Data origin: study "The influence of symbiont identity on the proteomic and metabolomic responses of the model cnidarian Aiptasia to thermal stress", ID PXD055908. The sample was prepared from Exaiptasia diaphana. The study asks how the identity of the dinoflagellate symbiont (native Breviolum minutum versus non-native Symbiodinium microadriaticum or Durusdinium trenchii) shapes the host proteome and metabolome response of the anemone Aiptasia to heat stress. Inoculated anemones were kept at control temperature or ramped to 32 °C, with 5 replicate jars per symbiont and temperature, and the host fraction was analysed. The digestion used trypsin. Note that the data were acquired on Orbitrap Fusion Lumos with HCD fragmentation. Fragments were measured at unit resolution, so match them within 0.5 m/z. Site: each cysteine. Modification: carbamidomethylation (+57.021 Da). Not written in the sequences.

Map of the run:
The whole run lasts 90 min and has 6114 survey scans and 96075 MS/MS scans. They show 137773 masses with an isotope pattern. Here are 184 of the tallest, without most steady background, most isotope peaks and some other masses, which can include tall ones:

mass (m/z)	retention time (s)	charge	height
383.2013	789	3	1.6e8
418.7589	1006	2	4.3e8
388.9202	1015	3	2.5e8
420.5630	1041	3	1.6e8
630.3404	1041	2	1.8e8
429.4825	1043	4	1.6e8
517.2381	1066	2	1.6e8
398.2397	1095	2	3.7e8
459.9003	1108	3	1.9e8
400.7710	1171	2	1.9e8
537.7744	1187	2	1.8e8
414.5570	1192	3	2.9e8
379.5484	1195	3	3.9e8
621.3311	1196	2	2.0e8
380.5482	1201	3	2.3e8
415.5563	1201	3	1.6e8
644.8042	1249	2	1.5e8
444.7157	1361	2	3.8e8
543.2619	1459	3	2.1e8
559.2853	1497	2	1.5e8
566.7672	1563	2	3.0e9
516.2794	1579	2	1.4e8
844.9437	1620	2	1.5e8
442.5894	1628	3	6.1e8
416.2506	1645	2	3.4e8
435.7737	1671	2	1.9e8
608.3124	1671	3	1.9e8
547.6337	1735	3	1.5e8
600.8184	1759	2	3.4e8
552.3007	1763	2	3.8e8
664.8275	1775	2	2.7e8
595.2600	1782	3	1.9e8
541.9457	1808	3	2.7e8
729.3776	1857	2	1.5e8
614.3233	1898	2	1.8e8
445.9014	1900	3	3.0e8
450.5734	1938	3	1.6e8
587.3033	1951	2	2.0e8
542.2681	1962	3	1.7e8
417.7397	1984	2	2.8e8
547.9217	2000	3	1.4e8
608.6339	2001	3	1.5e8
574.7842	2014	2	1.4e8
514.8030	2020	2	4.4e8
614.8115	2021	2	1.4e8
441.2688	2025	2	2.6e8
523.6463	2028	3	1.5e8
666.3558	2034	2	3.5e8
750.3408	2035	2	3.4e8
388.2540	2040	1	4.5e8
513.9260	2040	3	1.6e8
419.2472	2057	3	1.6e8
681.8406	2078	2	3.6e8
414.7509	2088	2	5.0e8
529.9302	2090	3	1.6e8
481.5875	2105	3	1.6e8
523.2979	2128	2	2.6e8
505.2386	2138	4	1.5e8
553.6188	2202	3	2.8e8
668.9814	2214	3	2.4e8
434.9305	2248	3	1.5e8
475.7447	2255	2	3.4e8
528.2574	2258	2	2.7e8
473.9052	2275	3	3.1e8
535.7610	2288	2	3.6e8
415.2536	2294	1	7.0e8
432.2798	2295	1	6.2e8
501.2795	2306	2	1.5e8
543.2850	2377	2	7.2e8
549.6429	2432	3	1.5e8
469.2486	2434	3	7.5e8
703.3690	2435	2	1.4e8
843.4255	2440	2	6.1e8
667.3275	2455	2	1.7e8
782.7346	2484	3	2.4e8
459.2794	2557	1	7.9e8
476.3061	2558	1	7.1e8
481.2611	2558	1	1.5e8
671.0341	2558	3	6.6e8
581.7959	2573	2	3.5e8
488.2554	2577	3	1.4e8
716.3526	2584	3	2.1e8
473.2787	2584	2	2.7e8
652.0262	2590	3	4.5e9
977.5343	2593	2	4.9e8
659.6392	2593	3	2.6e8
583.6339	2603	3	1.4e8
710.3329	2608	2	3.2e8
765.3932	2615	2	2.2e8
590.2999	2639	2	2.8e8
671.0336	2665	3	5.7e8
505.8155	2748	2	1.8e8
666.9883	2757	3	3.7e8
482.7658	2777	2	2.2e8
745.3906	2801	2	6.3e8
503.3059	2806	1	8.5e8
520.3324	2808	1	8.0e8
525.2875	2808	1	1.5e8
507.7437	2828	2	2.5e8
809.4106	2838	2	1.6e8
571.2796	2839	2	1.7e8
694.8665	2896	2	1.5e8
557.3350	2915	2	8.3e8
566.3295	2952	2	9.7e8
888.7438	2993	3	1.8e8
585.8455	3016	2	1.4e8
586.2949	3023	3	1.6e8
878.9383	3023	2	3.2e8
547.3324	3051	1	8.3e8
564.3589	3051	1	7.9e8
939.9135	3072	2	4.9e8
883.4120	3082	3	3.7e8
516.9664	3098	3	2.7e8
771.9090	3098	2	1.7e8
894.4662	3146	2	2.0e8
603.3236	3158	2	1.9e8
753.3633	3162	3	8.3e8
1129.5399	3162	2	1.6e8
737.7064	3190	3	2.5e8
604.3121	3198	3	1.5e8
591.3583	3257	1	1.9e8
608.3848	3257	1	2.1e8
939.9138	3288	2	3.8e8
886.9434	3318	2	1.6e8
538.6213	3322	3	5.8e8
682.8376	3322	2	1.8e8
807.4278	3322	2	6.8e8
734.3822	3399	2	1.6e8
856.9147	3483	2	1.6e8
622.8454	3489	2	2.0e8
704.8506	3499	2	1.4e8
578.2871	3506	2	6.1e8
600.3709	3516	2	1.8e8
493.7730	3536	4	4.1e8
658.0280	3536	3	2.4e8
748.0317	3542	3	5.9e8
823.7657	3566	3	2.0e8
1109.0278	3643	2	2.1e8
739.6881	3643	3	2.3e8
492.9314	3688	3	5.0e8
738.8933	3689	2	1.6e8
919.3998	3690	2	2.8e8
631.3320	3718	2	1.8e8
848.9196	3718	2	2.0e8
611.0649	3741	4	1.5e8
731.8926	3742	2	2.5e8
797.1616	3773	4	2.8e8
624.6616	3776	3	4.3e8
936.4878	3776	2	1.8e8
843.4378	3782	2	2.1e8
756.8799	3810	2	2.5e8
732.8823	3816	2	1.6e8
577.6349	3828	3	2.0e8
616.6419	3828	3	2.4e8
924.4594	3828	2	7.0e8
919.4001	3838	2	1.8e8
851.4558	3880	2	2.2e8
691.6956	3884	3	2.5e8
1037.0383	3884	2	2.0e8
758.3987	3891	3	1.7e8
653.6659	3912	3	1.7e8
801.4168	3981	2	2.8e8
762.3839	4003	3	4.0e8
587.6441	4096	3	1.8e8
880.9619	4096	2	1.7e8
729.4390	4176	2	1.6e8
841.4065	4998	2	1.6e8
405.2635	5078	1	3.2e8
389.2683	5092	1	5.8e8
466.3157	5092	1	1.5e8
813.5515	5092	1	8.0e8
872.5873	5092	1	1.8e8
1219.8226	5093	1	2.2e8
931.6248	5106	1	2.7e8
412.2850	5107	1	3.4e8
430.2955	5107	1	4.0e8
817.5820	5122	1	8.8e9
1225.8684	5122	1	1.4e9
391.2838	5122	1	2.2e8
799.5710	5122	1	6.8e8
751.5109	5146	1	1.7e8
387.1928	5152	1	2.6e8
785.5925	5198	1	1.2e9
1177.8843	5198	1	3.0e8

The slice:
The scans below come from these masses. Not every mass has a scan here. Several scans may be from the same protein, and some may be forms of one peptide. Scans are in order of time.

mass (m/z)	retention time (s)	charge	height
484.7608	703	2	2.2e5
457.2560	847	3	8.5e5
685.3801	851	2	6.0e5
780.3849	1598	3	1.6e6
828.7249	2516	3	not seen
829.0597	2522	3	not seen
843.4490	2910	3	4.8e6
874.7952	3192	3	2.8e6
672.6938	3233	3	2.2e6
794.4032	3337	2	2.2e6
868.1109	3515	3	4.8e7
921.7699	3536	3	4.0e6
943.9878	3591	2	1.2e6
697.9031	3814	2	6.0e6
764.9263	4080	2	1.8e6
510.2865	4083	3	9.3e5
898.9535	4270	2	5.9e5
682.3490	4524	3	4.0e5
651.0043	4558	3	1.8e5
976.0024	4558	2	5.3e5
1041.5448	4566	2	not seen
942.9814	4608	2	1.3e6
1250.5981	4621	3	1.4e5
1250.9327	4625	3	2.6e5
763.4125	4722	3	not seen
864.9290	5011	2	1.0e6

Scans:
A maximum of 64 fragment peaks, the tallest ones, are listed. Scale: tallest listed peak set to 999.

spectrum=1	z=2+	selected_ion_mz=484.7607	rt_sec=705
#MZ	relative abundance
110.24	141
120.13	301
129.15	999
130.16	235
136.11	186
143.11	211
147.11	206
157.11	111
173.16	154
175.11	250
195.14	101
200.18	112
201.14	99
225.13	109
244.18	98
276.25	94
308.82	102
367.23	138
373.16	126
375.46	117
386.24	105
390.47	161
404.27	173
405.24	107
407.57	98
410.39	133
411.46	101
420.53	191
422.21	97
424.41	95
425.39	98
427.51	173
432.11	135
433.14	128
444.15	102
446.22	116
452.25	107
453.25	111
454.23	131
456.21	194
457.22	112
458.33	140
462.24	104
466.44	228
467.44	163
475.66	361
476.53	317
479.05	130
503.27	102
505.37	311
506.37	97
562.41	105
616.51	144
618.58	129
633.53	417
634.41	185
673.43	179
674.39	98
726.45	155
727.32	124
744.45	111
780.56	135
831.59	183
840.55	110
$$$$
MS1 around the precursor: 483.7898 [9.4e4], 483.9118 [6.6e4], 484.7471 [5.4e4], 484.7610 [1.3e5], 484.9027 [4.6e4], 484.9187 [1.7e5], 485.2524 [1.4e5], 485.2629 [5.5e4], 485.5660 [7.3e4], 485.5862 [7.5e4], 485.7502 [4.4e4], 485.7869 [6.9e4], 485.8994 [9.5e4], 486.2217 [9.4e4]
Interpreted peaks:
129.15	y(1)-H2O
475.66	parent-H2O^2+
466.44	b(5)
147.11	y(1)
831.59	y(9)
673.43	y(7)
390.47	y(4)
367.23	b(4)
744.45	y(8)
225.13	b(2)
503.27	y(5)
674.39	y(7) isotope
276.25	y(2)
Rank 1: HSAAVLGGEK, probability 0.99

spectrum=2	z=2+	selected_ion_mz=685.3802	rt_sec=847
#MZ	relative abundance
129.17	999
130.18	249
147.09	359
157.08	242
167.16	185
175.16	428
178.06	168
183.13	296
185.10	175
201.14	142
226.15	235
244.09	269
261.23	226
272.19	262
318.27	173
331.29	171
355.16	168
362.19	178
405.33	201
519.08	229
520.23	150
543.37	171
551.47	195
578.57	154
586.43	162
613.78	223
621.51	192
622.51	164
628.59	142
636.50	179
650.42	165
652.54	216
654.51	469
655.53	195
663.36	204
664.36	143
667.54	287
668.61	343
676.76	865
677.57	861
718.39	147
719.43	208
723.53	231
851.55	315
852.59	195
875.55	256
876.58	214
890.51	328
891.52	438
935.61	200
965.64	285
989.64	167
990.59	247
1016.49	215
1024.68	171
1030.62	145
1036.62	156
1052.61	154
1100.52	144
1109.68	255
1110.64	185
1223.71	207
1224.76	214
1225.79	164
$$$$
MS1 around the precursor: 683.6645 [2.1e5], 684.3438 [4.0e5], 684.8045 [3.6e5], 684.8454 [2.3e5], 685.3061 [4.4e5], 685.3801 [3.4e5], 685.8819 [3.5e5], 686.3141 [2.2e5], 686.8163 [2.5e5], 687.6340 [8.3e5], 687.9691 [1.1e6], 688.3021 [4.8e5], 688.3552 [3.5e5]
Interpreted peaks:
129.17	a(1)
676.76	parent-H2O^2+
147.09	y(1)
890.51	y(9)
851.55	b(8)
965.64	b(9)
1109.68	b(11)
226.15	a(2)
723.53	b(7)
261.23	y(2)
652.54	b(6)
1223.71	b(12)
405.33	y(4)
551.47	b(5)
852.59	b(8) isotope
1110.64	b(11) isotope
318.27	y(3)
1024.68	a(10)
1052.61	b(10)
718.39	y(7)
Rank 1: RPLLATAQNSGNK, probability 0.99

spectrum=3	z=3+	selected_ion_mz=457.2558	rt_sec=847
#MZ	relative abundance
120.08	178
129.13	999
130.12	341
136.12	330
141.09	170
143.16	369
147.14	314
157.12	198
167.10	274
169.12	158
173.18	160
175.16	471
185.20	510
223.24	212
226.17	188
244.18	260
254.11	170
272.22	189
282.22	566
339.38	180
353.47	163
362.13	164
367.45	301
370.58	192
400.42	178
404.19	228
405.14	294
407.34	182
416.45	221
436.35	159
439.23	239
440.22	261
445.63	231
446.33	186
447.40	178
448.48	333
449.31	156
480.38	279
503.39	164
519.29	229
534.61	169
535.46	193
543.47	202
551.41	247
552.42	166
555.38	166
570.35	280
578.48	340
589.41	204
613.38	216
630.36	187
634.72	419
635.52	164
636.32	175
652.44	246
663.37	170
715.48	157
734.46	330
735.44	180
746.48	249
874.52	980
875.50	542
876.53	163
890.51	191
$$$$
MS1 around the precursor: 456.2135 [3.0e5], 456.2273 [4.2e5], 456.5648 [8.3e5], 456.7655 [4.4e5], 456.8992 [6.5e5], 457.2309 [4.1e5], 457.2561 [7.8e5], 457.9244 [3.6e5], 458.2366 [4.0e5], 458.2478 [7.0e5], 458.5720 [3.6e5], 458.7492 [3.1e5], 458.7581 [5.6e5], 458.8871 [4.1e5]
The same neutral mass as scan 2, at another charge and at about the same time. Recurring here: scan 2's b(5), b(6), y(1), y(4) and y(9).
Interpreted peaks:
129.13	a(1) or y(1)-H2O
147.14	y(1)
405.14	y(4)
480.38	b(4)
244.18	y(2)-NH3
551.41	b(5)
652.44	b(6)
519.29	y(5)
890.51	y(9)
226.17	a(2)
254.11	b(2)
555.38	b(11)^2+
Rank 1: RPLLATAQNSGNK, probability 0.99

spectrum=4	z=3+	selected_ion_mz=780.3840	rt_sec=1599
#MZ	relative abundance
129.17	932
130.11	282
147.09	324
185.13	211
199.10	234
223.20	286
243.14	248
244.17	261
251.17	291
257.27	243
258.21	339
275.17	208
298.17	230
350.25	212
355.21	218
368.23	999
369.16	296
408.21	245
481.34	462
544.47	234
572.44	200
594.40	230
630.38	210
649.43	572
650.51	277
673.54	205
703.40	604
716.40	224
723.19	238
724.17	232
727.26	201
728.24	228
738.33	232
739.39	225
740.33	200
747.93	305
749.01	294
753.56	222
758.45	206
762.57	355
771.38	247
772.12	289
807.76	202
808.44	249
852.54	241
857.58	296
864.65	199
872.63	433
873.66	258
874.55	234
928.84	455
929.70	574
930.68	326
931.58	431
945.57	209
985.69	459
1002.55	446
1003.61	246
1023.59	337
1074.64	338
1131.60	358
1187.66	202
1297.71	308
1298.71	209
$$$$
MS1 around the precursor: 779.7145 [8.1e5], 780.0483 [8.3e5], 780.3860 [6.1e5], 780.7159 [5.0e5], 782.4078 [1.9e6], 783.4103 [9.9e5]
Interpreted peaks:
368.23	b(3)
129.17	y(1)-H2O
703.40	y(18)^3+
649.43	y(11)^2+
481.34	b(4)
985.69	y(17)^2+
928.84	y(16)^2+
872.63	y(15)^2+
147.09	y(1)
1297.71	y(11)
369.16	b(3) isotope
257.27	y(2)-H2O
594.40	b(5)
350.25	b(3)-H2O
630.38	y(5)
1298.71	y(11) isotope
275.17	y(2)
807.76	y(14)^2+
Rank 1: TEHLLETSEPSPDRDNLQQK via the M+2 peak, probability 0.90

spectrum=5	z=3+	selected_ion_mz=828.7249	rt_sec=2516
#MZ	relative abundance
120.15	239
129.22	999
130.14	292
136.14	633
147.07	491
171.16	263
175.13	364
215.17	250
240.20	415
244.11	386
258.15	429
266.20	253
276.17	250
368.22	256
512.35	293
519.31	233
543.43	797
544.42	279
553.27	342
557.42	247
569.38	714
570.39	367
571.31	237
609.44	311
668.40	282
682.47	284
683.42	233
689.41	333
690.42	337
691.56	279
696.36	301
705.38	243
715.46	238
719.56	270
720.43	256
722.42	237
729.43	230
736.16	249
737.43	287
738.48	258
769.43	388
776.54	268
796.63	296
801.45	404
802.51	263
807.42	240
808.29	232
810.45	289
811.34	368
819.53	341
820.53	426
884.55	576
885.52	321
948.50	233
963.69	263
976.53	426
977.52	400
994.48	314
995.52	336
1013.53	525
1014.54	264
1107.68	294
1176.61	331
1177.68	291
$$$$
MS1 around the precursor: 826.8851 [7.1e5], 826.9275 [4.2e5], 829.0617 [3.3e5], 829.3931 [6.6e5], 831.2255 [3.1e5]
Interpreted peaks:
129.22	y(1)-H2O
569.38	y(5)
136.14	Imm-Y
884.55	y(8)
1013.53	y(9)
147.07	y(1)
258.15	b(2)
976.53	b(8)-H2O
769.43	y(7)
689.41	y(12)^2+
1176.61	y(10)
885.52	y(8) isotope
994.48	b(8)
1107.68	b(9)
512.35	y(4)
1177.68	y(10) isotope
810.45	y(14)^2+
737.43	b(6)
668.40	y(6)
1014.54	y(9) isotope
368.22	b(3)-H2O
276.17	y(2)
Rank 1: EQQTLHQEISNYEDTVGHVEK, probability 0.99

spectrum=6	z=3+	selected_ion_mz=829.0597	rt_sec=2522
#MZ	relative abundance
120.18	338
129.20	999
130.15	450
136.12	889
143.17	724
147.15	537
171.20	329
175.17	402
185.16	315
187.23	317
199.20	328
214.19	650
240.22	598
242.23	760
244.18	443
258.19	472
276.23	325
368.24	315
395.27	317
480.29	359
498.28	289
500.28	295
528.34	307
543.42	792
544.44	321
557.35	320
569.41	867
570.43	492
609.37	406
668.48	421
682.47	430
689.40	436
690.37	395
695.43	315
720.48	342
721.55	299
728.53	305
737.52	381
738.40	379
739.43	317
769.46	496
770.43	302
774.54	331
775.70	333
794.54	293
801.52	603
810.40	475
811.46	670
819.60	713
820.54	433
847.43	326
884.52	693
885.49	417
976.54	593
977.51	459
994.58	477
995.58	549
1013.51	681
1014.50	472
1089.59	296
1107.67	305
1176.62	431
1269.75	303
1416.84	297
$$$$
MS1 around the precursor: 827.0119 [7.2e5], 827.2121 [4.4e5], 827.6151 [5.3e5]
Interpreted peaks:
129.20	y(1)-H2O
136.12	Imm-Y
569.41	y(5)
884.52	y(8)
1013.51	y(9)
976.54	b(8)-H2O
147.15	y(1)
769.46	y(7)
994.58	b(8)
810.40	y(14)^2+
258.19	b(2)
1014.50	y(9) isotope
977.51	b(8)-H2O isotope
689.40	y(12)^2+
1176.62	y(10)
668.48	y(6)
885.49	y(8) isotope
847.43	b(7)-H2O
276.23	y(2)
368.24	b(3)-H2O
1107.67	b(9)
770.43	y(7) isotope
1089.59	b(9)-H2O
Rank 1: EQQTLHQEISNYEDTVGHVEK via the M+1 peak, probability 0.99

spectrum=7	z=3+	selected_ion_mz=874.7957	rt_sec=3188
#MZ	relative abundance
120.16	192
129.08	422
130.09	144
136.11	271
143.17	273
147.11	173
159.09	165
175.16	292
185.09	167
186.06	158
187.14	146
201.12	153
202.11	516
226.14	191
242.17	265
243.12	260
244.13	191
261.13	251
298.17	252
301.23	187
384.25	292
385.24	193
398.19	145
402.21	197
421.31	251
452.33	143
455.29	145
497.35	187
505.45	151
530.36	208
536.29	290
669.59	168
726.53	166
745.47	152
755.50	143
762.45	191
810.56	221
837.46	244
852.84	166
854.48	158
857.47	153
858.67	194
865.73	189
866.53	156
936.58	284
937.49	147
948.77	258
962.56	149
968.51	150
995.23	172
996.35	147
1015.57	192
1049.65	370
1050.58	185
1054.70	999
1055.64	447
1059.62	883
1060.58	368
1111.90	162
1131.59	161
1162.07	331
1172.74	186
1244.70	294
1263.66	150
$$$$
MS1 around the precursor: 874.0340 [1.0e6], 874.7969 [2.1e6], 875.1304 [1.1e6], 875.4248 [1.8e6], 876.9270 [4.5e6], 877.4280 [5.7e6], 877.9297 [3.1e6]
Interpreted peaks:
1054.70	y(20)^2+
1059.62	y(10)
202.11	b(2)
129.08	y(1)-H2O
1060.58	y(10) isotope
1162.07	y(22)^2+
384.25	b(4)-H2O
948.77	y(18)^2+
261.13	y(2)
530.36	y(10)^2+
402.21	b(4)
762.45	y(7)
497.35	b(5)-H2O
301.23	b(3)
1172.74	y(11)
147.11	y(1)
185.09	b(2)-NH3
857.47	b(17)-H2O^2+
745.47	y(7)-NH3
962.56	y(9)
Rank 1: SNVTLPDGRPENAVIPAEVSTTLNK, probability 0.99

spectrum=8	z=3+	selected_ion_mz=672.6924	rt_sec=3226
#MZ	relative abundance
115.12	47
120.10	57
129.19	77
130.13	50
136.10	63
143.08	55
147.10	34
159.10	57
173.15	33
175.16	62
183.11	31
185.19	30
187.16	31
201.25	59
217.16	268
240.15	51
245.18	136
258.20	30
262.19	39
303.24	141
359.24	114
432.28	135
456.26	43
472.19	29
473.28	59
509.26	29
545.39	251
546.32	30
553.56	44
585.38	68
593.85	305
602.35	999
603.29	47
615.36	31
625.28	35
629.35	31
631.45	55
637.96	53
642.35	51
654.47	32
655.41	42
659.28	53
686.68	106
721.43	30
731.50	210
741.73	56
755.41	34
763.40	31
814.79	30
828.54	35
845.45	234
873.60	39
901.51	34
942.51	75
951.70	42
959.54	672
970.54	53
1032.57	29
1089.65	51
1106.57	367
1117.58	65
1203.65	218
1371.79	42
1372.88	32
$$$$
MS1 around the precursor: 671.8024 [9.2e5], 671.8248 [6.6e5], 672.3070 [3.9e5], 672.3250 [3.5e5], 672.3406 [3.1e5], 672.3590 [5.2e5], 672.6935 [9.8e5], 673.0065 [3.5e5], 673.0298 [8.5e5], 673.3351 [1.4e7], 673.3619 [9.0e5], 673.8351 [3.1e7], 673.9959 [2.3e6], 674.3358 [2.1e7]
Interpreted peaks:
359.24	y(6)^2+ or a(4)
686.68	y(12)^2+
585.38	y(5)-H2O
201.25	b(2)
637.96	y(11)^2+
951.70	y(17)^2+
1371.79	y(12)
147.10	y(1)
173.15	a(2)
1372.88	y(12) isotope
183.11	b(2)-H2O
258.20	y(2)-NH3
1032.57	y(9)
Rank 1: ISSVEQPLEDISNTLNKK via the M+1 peak, probability 0.85 or other, probability 0.15

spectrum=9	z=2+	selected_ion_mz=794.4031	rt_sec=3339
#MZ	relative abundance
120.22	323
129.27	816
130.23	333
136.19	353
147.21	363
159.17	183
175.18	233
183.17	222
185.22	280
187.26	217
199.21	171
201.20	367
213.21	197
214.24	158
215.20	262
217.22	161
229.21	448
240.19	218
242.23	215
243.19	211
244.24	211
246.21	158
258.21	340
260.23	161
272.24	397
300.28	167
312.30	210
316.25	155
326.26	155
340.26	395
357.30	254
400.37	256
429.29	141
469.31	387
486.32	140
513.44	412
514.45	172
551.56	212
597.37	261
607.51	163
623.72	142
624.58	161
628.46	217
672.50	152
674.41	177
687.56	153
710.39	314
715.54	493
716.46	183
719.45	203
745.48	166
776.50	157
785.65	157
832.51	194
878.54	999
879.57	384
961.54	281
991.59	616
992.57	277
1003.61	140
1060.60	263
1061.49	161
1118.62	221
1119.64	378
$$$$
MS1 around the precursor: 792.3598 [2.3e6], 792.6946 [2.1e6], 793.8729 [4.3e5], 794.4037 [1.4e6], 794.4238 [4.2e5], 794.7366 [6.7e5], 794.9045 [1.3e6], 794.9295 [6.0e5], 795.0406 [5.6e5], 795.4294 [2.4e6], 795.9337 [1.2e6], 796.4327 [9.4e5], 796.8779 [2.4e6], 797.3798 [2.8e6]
Interpreted peaks:
878.54	y(7)
991.59	y(8)
715.54	y(6)
513.44	y(4)
272.24	y(2)
340.26	b(3)
469.31	b(4)
879.57	y(7) isotope
1119.64	y(9)
136.19	Imm-Y
710.39	b(6)
992.57	y(8) isotope
597.37	b(5)
400.37	y(3)
175.18	y(1)
628.46	y(5)
312.30	a(3)
213.21	a(2)
716.46	y(6) isotope
674.41	y(11)^2+
514.45	y(4) isotope
785.65	parent-H2O^2+
Rank 1: (-17.03)-QEVEQLYSDIKPR, probability 0.99

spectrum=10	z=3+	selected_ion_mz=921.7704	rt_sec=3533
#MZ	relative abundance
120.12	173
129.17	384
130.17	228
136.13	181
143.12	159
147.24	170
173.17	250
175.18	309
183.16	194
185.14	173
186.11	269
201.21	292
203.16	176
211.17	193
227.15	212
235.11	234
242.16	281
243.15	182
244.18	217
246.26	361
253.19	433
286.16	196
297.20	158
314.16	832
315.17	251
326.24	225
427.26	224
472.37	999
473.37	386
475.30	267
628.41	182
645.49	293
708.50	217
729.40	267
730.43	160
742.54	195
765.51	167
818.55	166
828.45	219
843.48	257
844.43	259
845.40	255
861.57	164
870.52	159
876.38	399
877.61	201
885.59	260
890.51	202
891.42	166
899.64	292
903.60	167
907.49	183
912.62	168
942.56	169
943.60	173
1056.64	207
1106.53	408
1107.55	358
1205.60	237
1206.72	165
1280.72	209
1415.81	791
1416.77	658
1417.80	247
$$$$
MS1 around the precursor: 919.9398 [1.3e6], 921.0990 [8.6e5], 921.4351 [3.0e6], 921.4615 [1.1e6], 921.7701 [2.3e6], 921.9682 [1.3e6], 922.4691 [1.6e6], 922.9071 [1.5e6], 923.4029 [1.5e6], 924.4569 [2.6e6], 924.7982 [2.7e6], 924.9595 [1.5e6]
Interpreted peaks:
472.37	y(4)
473.37	y(4) isotope
129.17	y(1)-H2O
246.26	y(2)
201.21	b(2)
844.43	b(16)-H2O^2+
843.48	y(8)
173.17	a(2)
828.45	b(8)-NH3
1056.64	y(10)
742.54	y(7)
183.16	b(2)-H2O
628.41	y(6)
147.24	y(1)
942.56	y(9)
765.51	b(14)-H2O^2+
Rank 1: SLVDNSNDLLNSCDSANVTNGVPEVK via the M+2 peak, probability 0.90

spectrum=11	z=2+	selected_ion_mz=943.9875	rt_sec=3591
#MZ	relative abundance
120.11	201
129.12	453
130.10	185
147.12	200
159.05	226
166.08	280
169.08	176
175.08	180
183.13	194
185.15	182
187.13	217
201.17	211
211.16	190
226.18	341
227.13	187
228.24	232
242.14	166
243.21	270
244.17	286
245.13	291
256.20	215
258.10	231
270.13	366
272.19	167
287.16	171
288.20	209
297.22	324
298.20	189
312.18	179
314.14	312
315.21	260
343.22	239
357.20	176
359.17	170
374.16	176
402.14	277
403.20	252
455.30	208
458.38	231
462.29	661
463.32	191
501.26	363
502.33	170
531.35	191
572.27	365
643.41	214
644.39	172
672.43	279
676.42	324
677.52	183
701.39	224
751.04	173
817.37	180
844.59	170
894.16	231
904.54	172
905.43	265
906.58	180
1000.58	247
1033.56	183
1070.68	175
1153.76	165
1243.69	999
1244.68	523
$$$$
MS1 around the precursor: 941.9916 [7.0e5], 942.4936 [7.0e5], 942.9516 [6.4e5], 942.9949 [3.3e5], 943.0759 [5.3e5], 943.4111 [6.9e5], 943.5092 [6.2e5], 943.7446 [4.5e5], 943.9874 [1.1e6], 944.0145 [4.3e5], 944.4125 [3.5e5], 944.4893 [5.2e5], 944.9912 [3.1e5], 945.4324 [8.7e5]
Interpreted peaks:
1243.69	y(11)
1244.68	y(11) isotope
129.12	y(1)-H2O
270.13	b(3)-H2O
572.27	y(5)-NH3
676.42	y(6)
244.17	y(2)-NH3
243.21	y(2)-H2O
201.17	b(2)
288.20	b(3)
147.12	y(1)
183.13	b(2)-H2O
677.52	y(6) isotope
1033.56	y(9)
357.20	y(3)-NH3
374.16	y(3)
751.04	y(13)^2+
904.54	y(8)
359.17	a(4)
Rank 1: ISSVEQPLEDISNTLNK, probability 0.99

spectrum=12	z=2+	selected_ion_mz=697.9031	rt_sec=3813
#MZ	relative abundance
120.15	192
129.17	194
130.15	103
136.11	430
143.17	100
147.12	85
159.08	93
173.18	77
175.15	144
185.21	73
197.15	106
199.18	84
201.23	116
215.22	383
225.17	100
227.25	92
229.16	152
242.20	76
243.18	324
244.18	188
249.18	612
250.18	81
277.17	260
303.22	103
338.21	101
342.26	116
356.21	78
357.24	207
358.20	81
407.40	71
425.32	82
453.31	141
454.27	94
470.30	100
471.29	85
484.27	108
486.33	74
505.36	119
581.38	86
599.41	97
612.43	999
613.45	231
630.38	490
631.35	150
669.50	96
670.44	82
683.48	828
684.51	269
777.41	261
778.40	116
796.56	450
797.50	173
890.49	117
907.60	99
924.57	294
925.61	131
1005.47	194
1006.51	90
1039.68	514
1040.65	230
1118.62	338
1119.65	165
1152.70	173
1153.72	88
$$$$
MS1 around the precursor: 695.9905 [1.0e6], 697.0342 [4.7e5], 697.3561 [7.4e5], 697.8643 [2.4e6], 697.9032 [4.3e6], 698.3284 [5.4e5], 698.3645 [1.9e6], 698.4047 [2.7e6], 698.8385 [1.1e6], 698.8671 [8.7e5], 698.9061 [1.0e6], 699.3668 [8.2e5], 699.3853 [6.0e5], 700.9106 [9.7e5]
Interpreted peaks:
612.43	y(5)
683.48	y(6)
1039.68	y(9)
796.56	y(7)
215.22	a(2)
243.18	b(2)
924.57	y(8)
684.51	y(6) isotope
613.45	y(5) isotope
1040.65	y(9) isotope
797.50	y(7) isotope
1152.70	y(10)
175.15	y(1)
453.31	b(4)-H2O
925.61	y(8) isotope
342.26	y(6)^2+
303.22	y(2)
338.21	b(3)-H2O
225.17	b(2)-H2O
907.60	y(8)-NH3
599.41	b(5)
1153.72	y(10) isotope
581.38	b(5)-H2O
471.29	b(4)
356.21	b(3)
Rank 1: ELLDQLAPLVQR, probability 0.99

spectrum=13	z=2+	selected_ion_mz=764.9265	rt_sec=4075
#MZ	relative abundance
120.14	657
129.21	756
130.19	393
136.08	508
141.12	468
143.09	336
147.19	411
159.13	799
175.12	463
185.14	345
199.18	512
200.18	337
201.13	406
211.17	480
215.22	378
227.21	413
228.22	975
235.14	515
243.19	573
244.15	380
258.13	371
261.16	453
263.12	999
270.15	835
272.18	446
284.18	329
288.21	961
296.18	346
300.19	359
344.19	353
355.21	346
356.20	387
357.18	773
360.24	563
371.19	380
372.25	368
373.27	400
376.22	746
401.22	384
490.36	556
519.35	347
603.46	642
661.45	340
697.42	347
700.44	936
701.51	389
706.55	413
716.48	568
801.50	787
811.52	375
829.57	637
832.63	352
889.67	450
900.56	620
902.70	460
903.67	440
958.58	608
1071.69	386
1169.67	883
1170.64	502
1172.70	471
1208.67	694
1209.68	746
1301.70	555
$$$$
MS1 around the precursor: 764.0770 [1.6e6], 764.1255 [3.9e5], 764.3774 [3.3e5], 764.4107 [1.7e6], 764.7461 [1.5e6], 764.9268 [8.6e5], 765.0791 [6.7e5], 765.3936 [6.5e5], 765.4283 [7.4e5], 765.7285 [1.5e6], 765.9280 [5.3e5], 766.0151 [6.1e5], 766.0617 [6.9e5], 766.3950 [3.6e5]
Interpreted peaks:
228.22	b(2)
700.44	b(6)
357.18	b(3)
129.21	y(1)-H2O
603.46	y(5)
829.57	y(7)
958.58	y(8)
716.48	y(6)
490.36	y(4)
1301.70	y(11)
211.17	b(2)-NH3
1172.70	y(10)
147.19	y(1)
701.51	b(6) isotope
1071.69	y(9)
Rank 1: VQETLELILDEVK, probability 0.99

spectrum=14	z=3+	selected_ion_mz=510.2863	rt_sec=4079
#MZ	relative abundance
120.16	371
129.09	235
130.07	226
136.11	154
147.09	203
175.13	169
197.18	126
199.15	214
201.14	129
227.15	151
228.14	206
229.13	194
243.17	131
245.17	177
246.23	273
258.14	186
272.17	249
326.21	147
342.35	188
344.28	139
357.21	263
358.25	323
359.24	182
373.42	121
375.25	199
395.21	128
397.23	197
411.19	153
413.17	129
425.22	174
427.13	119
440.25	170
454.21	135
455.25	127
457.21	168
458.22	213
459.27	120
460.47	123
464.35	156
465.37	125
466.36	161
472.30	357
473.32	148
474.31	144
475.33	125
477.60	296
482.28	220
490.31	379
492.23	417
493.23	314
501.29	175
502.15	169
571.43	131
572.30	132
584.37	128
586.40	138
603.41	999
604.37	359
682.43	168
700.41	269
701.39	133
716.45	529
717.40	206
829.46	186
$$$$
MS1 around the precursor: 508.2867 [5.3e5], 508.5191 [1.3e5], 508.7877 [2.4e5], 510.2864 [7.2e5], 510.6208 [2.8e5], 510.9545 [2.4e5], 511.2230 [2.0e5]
Same neutral mass as scan 13, at another charge and at about the same time. Shared peaks include scan 13's b(2), b(3), b(6), y(1), y(4), y(5), y(6) and y(7).
Interpreted peaks:
603.41	y(5)
716.45	y(6)
490.31	y(4)
604.37	y(5) isotope
472.30	y(4)-H2O
358.25	y(3)-NH3 or y(6)^2+
246.23	y(2)
700.41	b(6)
357.21	b(3)
129.09	y(1)-H2O
458.22	b(4)
228.14	b(2)
717.40	y(6) isotope
147.09	y(1)
375.25	y(3)
829.46	y(7)
440.25	b(4)-H2O
473.32	y(4)-H2O isotope
701.39	b(6) isotope
571.43	b(5)
Rank 1: VQETLELILDEVK, probability 0.99

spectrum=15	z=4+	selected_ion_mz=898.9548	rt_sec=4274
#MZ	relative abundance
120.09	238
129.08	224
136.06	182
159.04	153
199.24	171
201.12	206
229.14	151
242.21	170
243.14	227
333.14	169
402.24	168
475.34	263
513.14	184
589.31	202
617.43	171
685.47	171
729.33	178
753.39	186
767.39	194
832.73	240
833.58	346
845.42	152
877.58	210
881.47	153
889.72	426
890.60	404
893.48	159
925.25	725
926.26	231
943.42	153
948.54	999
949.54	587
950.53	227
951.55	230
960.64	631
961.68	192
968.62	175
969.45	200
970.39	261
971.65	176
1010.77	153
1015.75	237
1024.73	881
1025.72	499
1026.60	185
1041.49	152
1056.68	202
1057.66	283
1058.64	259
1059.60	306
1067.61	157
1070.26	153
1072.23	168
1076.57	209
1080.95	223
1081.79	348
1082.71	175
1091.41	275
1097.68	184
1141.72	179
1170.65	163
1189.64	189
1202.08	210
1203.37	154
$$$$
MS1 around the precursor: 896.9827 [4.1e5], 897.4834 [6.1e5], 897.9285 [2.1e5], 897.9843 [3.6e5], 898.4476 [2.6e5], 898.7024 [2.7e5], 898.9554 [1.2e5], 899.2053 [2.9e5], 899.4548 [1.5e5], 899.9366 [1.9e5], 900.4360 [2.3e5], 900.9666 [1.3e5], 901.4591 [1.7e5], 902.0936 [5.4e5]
Interpreted peaks:
948.54	y(8)
1024.73	b(18)^2+
925.25	b(16)^2+
960.64	b(17)^2+
949.54	y(8) isotope
889.72	b(15)^2+
120.09	Imm-F
951.55	b(8) or b(17)-H2O^2+
1080.95	b(19)^2+
1202.08	b(21)^2+
1076.57	y(9)
201.12	a(2)
589.31	y(5)
1189.64	y(10)
753.39	b(6)
229.14	b(2)
Rank 1: EVEEHEPTRQTVNDLAAQIIEIQPFDLDSVR via the M+1 peak, probability 0.90

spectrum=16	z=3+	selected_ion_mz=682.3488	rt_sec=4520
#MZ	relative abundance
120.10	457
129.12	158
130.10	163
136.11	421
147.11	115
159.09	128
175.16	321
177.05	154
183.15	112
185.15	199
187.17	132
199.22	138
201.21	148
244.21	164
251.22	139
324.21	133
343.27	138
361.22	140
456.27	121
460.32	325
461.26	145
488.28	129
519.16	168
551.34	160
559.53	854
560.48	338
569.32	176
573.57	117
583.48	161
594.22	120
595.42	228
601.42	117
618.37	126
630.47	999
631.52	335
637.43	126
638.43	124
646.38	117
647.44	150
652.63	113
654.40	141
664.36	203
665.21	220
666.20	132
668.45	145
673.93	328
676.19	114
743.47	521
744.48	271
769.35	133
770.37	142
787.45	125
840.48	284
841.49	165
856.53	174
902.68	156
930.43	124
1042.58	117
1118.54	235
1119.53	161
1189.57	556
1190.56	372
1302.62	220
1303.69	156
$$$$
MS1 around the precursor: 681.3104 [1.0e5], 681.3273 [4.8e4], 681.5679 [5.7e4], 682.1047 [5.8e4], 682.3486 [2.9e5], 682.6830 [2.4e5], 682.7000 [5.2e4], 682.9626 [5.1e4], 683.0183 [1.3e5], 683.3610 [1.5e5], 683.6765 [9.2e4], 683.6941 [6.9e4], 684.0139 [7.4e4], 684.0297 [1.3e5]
Interpreted peaks:
630.47	y(6)
559.53	y(5) or b(9)^2+
1189.57	b(10)
743.47	y(7)
136.11	Imm-Y
1190.56	b(10) isotope
631.52	y(6) isotope
460.32	y(4)
175.16	y(1)
840.48	b(7)
744.48	y(7) isotope
1118.54	b(9)
595.42	b(10)^2+
1302.62	b(11)
856.53	y(8)
841.49	b(7) isotope
1119.53	b(9) isotope
1303.69	b(11) isotope
361.22	y(3)
251.22	b(2)
343.27	y(3)-H2O
769.35	b(6)
1042.58	y(10)
Rank 1: LHPYEEAYDALLAVVADR, probability 0.99

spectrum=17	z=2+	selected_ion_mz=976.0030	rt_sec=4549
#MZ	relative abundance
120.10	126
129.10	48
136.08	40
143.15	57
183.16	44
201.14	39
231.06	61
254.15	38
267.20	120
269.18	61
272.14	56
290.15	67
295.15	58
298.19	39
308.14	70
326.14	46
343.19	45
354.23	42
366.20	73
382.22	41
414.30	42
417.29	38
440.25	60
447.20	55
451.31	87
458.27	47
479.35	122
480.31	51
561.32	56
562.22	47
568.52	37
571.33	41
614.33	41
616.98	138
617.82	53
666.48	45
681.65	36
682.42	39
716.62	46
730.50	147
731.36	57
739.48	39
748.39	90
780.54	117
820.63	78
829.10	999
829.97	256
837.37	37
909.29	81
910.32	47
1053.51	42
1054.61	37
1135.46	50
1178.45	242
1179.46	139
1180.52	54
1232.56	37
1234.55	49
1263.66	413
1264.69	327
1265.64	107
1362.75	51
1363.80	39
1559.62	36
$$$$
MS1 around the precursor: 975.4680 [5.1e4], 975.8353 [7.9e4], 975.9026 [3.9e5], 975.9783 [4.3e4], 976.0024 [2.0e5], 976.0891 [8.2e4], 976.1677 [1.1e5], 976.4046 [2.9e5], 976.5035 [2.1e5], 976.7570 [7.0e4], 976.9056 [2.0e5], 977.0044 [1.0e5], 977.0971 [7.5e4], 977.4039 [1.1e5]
Interpreted peaks:
1263.66	y(11)
1264.69	y(11) isotope
120.10	Imm-F
290.15	b(2)
272.14	b(2)-H2O
458.27	b(4)-H2O
414.30	y(4)
1053.51	y(9)
571.33	b(5)-H2O
136.08	Imm-Y
837.37	y(7)
Rank 1: ECVSLVPISEYLFPAAR, probability 0.90

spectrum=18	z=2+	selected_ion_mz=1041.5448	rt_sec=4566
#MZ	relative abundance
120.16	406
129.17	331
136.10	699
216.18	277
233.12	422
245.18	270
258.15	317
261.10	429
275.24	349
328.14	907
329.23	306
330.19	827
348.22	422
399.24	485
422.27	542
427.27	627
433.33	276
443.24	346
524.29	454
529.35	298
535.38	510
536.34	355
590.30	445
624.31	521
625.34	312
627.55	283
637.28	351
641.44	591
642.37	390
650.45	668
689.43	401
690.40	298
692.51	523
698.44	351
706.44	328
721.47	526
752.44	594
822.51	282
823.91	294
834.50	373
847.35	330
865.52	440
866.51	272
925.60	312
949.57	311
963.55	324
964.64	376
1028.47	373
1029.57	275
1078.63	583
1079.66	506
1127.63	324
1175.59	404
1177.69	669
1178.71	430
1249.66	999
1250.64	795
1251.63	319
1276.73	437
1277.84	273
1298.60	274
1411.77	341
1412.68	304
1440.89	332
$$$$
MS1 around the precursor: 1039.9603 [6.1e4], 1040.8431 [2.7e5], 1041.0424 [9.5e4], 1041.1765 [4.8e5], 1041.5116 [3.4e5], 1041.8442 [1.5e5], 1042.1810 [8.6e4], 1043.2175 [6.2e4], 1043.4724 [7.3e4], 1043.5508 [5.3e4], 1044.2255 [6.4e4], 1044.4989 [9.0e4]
Interpreted peaks:
136.10	Imm-Y
1177.69	y(10)
1078.63	y(9)
624.31	b(6)-H2O
1079.66	y(9) isotope
524.29	y(4)
1276.73	y(11)
1178.71	y(10) isotope
637.28	y(5)
129.17	y(1)-H2O
949.57	y(8)
216.18	b(2)
1277.84	y(11) isotope
Rank 1: SQPDDVYVVEAQILYLTK via the M+1 peak, probability 0.90

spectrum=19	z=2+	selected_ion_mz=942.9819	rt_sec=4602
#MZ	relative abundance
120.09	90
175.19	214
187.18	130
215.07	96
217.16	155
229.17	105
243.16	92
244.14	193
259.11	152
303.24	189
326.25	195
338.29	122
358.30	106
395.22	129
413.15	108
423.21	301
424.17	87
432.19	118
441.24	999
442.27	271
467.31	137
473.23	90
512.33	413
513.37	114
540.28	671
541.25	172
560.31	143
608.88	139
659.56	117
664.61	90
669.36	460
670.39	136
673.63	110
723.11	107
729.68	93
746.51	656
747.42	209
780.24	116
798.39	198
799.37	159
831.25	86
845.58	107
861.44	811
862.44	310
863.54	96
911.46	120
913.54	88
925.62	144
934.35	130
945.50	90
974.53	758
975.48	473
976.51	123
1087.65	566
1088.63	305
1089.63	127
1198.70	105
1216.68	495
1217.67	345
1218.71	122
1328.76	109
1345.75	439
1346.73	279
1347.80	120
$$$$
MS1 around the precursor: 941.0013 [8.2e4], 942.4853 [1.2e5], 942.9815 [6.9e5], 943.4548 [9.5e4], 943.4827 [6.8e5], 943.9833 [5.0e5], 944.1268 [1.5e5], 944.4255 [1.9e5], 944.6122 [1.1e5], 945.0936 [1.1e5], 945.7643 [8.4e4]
Interpreted peaks:
441.24	b(4)
861.44	y(7)
974.53	y(8)
540.28	b(5)
746.51	y(6)
1087.65	y(9)
1216.68	y(10)
975.48	y(8) isotope
669.36	b(6)
1345.75	y(11)
512.33	a(5)
1217.67	y(10) isotope
862.44	y(7) isotope
1088.63	y(9) isotope
423.21	b(4)-H2O
1346.73	y(11) isotope
442.27	b(4) isotope
175.19	y(1)
747.42	y(6) isotope
798.39	b(7)
326.25	b(3)
303.24	y(2)
541.25	b(5) isotope
560.31	y(4)
608.88	y(10)^2+
670.39	b(6) isotope
911.46	b(8)
432.19	y(3)
659.56	y(5)
673.63	y(11)^2+
413.15	a(4)
723.11	y(12)^2+
1198.70	y(10)-H2O
831.25	y(14)^2+
Rank 1: (-17.03)-QLTDVEELLDSVQEKR, probability 0.99

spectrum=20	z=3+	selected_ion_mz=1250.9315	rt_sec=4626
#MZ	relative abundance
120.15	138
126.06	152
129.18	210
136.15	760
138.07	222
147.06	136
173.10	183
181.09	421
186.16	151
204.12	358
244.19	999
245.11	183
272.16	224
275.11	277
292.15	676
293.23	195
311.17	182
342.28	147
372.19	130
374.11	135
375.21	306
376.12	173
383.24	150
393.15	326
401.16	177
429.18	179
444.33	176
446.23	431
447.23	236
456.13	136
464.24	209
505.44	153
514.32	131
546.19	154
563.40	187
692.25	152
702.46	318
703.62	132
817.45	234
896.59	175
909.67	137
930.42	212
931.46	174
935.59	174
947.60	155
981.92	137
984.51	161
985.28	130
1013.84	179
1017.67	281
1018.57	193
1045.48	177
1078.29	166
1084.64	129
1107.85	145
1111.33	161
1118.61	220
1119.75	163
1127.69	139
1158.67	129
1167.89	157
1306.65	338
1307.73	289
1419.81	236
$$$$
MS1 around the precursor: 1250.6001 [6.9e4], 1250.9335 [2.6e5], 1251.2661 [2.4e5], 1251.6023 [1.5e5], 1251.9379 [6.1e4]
Interpreted peaks:
244.19	y(2)
136.15	Imm-Y
292.15	b(2)
446.23	b(4)-H2O
1306.65	y(12)
393.15	b(3)
702.46	y(6)
375.21	b(3)-H2O or b(7)^2+
1307.73	y(12) isotope
1017.67	y(9)
275.11	b(2)-NH3
1419.81	y(13)
817.45	y(7)
1118.61	y(10)
930.42	y(8)
129.18	y(1)-H2O
464.24	b(4)
1018.57	y(9) isotope
563.40	b(5)
444.33	y(4)
896.59	b(8)
1119.75	y(10) isotope
692.25	b(6)
120.15	Imm-F
147.06	y(1)
703.62	y(6) isotope
Rank 1: YQTAVEGFSGFLDDSEEKLDVLSTTSIDEETVPK via the M+1 peak, probability 0.99

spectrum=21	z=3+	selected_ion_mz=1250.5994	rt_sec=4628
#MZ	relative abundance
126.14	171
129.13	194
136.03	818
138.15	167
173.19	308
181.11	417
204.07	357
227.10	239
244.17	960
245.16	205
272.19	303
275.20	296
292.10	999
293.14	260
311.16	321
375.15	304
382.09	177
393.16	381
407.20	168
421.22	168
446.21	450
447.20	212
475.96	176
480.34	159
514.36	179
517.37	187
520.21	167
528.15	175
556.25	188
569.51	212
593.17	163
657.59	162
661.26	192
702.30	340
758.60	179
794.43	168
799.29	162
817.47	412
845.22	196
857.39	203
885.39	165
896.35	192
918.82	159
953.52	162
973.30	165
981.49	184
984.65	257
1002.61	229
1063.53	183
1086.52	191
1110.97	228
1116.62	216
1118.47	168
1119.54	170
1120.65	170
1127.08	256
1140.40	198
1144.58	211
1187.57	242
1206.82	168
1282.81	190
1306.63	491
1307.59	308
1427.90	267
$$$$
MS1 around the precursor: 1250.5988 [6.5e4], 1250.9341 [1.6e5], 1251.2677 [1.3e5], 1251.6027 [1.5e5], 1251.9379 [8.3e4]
Interpreted peaks:
292.10	b(2)
244.17	y(2)
136.03	Imm-Y
1306.63	y(12)
446.21	b(4)-H2O
817.47	y(7)
393.16	b(3)
702.30	y(6)
1307.59	y(12) isotope
375.15	b(3)-H2O or b(7)^2+
275.20	b(2)-NH3
1427.90	y(26)^2+
1187.57	b(11)
227.10	y(2)-NH3
1002.61	b(18)^2+ or y(18)^2+
1110.97	y(20)^2+
1116.62	b(20)^2+
129.13	y(1)-H2O
896.35	b(8)
556.25	y(5)-NH3
1118.47	y(10)
799.29	y(7)-H2O
Rank 1: YQTAVEGFSGFLDDSEEKLDVLSTTSIDEETVPK, probability 0.90

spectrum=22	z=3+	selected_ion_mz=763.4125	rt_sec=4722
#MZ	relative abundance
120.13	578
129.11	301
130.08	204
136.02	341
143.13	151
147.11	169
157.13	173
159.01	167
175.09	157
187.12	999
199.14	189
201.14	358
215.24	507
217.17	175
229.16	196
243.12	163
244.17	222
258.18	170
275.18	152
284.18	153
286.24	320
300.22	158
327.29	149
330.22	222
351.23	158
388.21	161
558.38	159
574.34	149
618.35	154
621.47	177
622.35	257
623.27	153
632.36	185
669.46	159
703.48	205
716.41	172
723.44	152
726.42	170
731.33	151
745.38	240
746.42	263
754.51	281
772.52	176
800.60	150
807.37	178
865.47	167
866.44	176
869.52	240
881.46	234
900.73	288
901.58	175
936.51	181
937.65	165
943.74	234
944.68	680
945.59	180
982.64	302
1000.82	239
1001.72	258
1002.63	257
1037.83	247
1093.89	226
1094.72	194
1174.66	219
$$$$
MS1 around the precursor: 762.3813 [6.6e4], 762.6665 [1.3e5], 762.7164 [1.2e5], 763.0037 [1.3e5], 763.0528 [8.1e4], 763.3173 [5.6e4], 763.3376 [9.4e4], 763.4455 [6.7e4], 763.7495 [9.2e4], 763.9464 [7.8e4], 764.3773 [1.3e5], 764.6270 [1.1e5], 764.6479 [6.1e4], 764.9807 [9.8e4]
Interpreted peaks:
187.12	a(2)
944.68	b(9)
215.24	b(2)
286.24	b(3)
129.11	y(1)-H2O
1001.72	b(10)
1037.83	y(19)^2+
881.46	y(16)^2+
1174.66	y(10)
703.48	y(6)
716.41	y(13)^2+
258.18	a(3) or y(2)-NH3
147.11	y(1)
275.18	y(2)
Rank 1: TLAELSLESGINDLESLVEKK, probability 0.98

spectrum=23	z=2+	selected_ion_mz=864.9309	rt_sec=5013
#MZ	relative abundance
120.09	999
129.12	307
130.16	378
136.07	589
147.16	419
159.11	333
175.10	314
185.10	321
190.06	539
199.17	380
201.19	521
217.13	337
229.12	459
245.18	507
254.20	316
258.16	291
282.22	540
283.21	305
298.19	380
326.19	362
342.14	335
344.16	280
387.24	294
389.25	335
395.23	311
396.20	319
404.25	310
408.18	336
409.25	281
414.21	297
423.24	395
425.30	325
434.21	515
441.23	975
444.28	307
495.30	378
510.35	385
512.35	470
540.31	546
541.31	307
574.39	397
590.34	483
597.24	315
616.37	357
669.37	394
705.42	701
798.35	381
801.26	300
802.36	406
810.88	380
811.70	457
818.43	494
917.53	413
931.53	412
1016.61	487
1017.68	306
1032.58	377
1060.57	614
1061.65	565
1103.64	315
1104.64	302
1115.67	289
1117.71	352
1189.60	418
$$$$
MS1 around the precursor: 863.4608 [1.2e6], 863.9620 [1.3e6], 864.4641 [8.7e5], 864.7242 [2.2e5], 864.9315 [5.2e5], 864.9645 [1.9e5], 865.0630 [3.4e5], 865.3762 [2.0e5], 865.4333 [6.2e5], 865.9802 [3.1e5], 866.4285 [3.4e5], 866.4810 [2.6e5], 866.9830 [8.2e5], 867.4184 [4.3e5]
Against scan 19, this peptide measures about 156.10 Da lighter. The peaks in common include that scan's b(3), b(4), b(5), b(6) and b(7). Moved by the same mass: that scan's y(2) to 147.16 (y(1) here), y(4) to 404.25 (y(3) here), y(6) to 590.34 (y(5) here), y(7) to 705.42 (y(6) here), y(8) to 818.43 (y(7) here).
Interpreted peaks:
441.23	b(4)
705.42	y(6)
1060.57	y(9)
540.31	b(5)
818.43	y(7)
590.34	y(5)
147.16	y(1)
1189.60	y(10)
931.53	y(8)
423.24	b(4)-H2O
669.37	b(6)
798.35	b(7)
298.19	a(3)
326.19	b(3)
404.25	y(3)
129.12	y(1)-H2O
387.24	y(3)-NH3
258.16	y(2)-H2O
Rank 1: (-17.03)-QLTDVEELLDSVQEK, probability 0.99

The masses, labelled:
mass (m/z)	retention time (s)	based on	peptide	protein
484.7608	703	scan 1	HSAAVLGGEK	Dystonin-like (A0A913WYD5)
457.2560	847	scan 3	RPLLATAQNSGNK	Dystonin-like (A0A913WYD5)
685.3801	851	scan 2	RPLLATAQNSGNK	Dystonin-like (A0A913WYD5)
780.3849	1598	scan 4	TEHLLETSEPSPDRDNLQQK via the M+2 peak	Dystonin-like (A0A913WYD5)
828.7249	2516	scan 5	EQQTLHQEISNYEDTVGHVEK	Dystonin-like (A0A913WYD5)
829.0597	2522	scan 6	EQQTLHQEISNYEDTVGHVEK via the M+1 peak	Dystonin-like (A0A913WYD5)
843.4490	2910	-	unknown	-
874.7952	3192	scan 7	SNVTLPDGRPENAVIPAEVSTTLNK	Dystonin-like (A0A913WYD5)
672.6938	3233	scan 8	ISSVEQPLEDISNTLNKK via the M+1 peak	Dystonin-like (A0A913WYD5)
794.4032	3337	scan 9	(-17.03)-QEVEQLYSDIKPR	Dystonin-like (A0A913WYD5)
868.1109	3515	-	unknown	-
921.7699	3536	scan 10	SLVDNSNDLLNSCDSANVTNGVPEVK via the M+2 peak	Dystonin-like (A0A913WYD5)
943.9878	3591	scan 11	ISSVEQPLEDISNTLNK	Dystonin-like (A0A913WYD5)
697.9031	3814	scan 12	ELLDQLAPLVQR	Dystonin-like (A0A913WYD5)
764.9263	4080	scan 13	VQETLELILDEVK	Dystonin-like (A0A913WYD5)
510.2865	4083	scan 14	VQETLELILDEVK	Dystonin-like (A0A913WYD5)
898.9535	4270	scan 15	EVEEHEPTRQTVNDLAAQIIEIQPFDLDSVR via the M+1 peak	Dystonin-like (A0A913WYD5)
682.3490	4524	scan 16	LHPYEEAYDALLAVVADR	Dystonin-like (A0A913WYD5)
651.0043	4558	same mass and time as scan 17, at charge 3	ECVSLVPISEYLFPAAR	Dystonin-like (A0A913WYD5)
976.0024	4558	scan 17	ECVSLVPISEYLFPAAR	Dystonin-like (A0A913WYD5)
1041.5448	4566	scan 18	SQPDDVYVVEAQILYLTK via the M+1 peak	Dystonin-like (A0A913WYD5)
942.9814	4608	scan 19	(-17.03)-QLTDVEELLDSVQEKR	Dystonin-like (A0A913WYD5)
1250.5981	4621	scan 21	YQTAVEGFSGFLDDSEEKLDVLSTTSIDEETVPK	Dystonin-like (A0A913WYD5)
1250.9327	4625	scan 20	YQTAVEGFSGFLDDSEEKLDVLSTTSIDEETVPK via the M+1 peak	Dystonin-like (A0A913WYD5)
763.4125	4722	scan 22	TLAELSLESGINDLESLVEKK	Dystonin-like (A0A913WYD5)
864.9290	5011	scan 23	(-17.03)-QLTDVEELLDSVQEK	Dystonin-like (A0A913WYD5)

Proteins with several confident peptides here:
- Scans 1, 2, 3, 4, 5, 6, 7, 8, 9, 10, 11, 12, 13, 14, 15, 16, 17, 18, 19, 20, 21, 22 and 23: 19 peptides of Dystonin-like (A0A913WYD5). These scans cover residues 357-381, 491-503, 874-894, 951-960, 1222-1238, 1561-1573, 1591-1608, 1659-1679, 1720-1765, 2223-2248, 2685-2702, 2860-2872, 3310-3340, 3518-3533, 3654-3673 and 3770-3787 of its 9305 residues.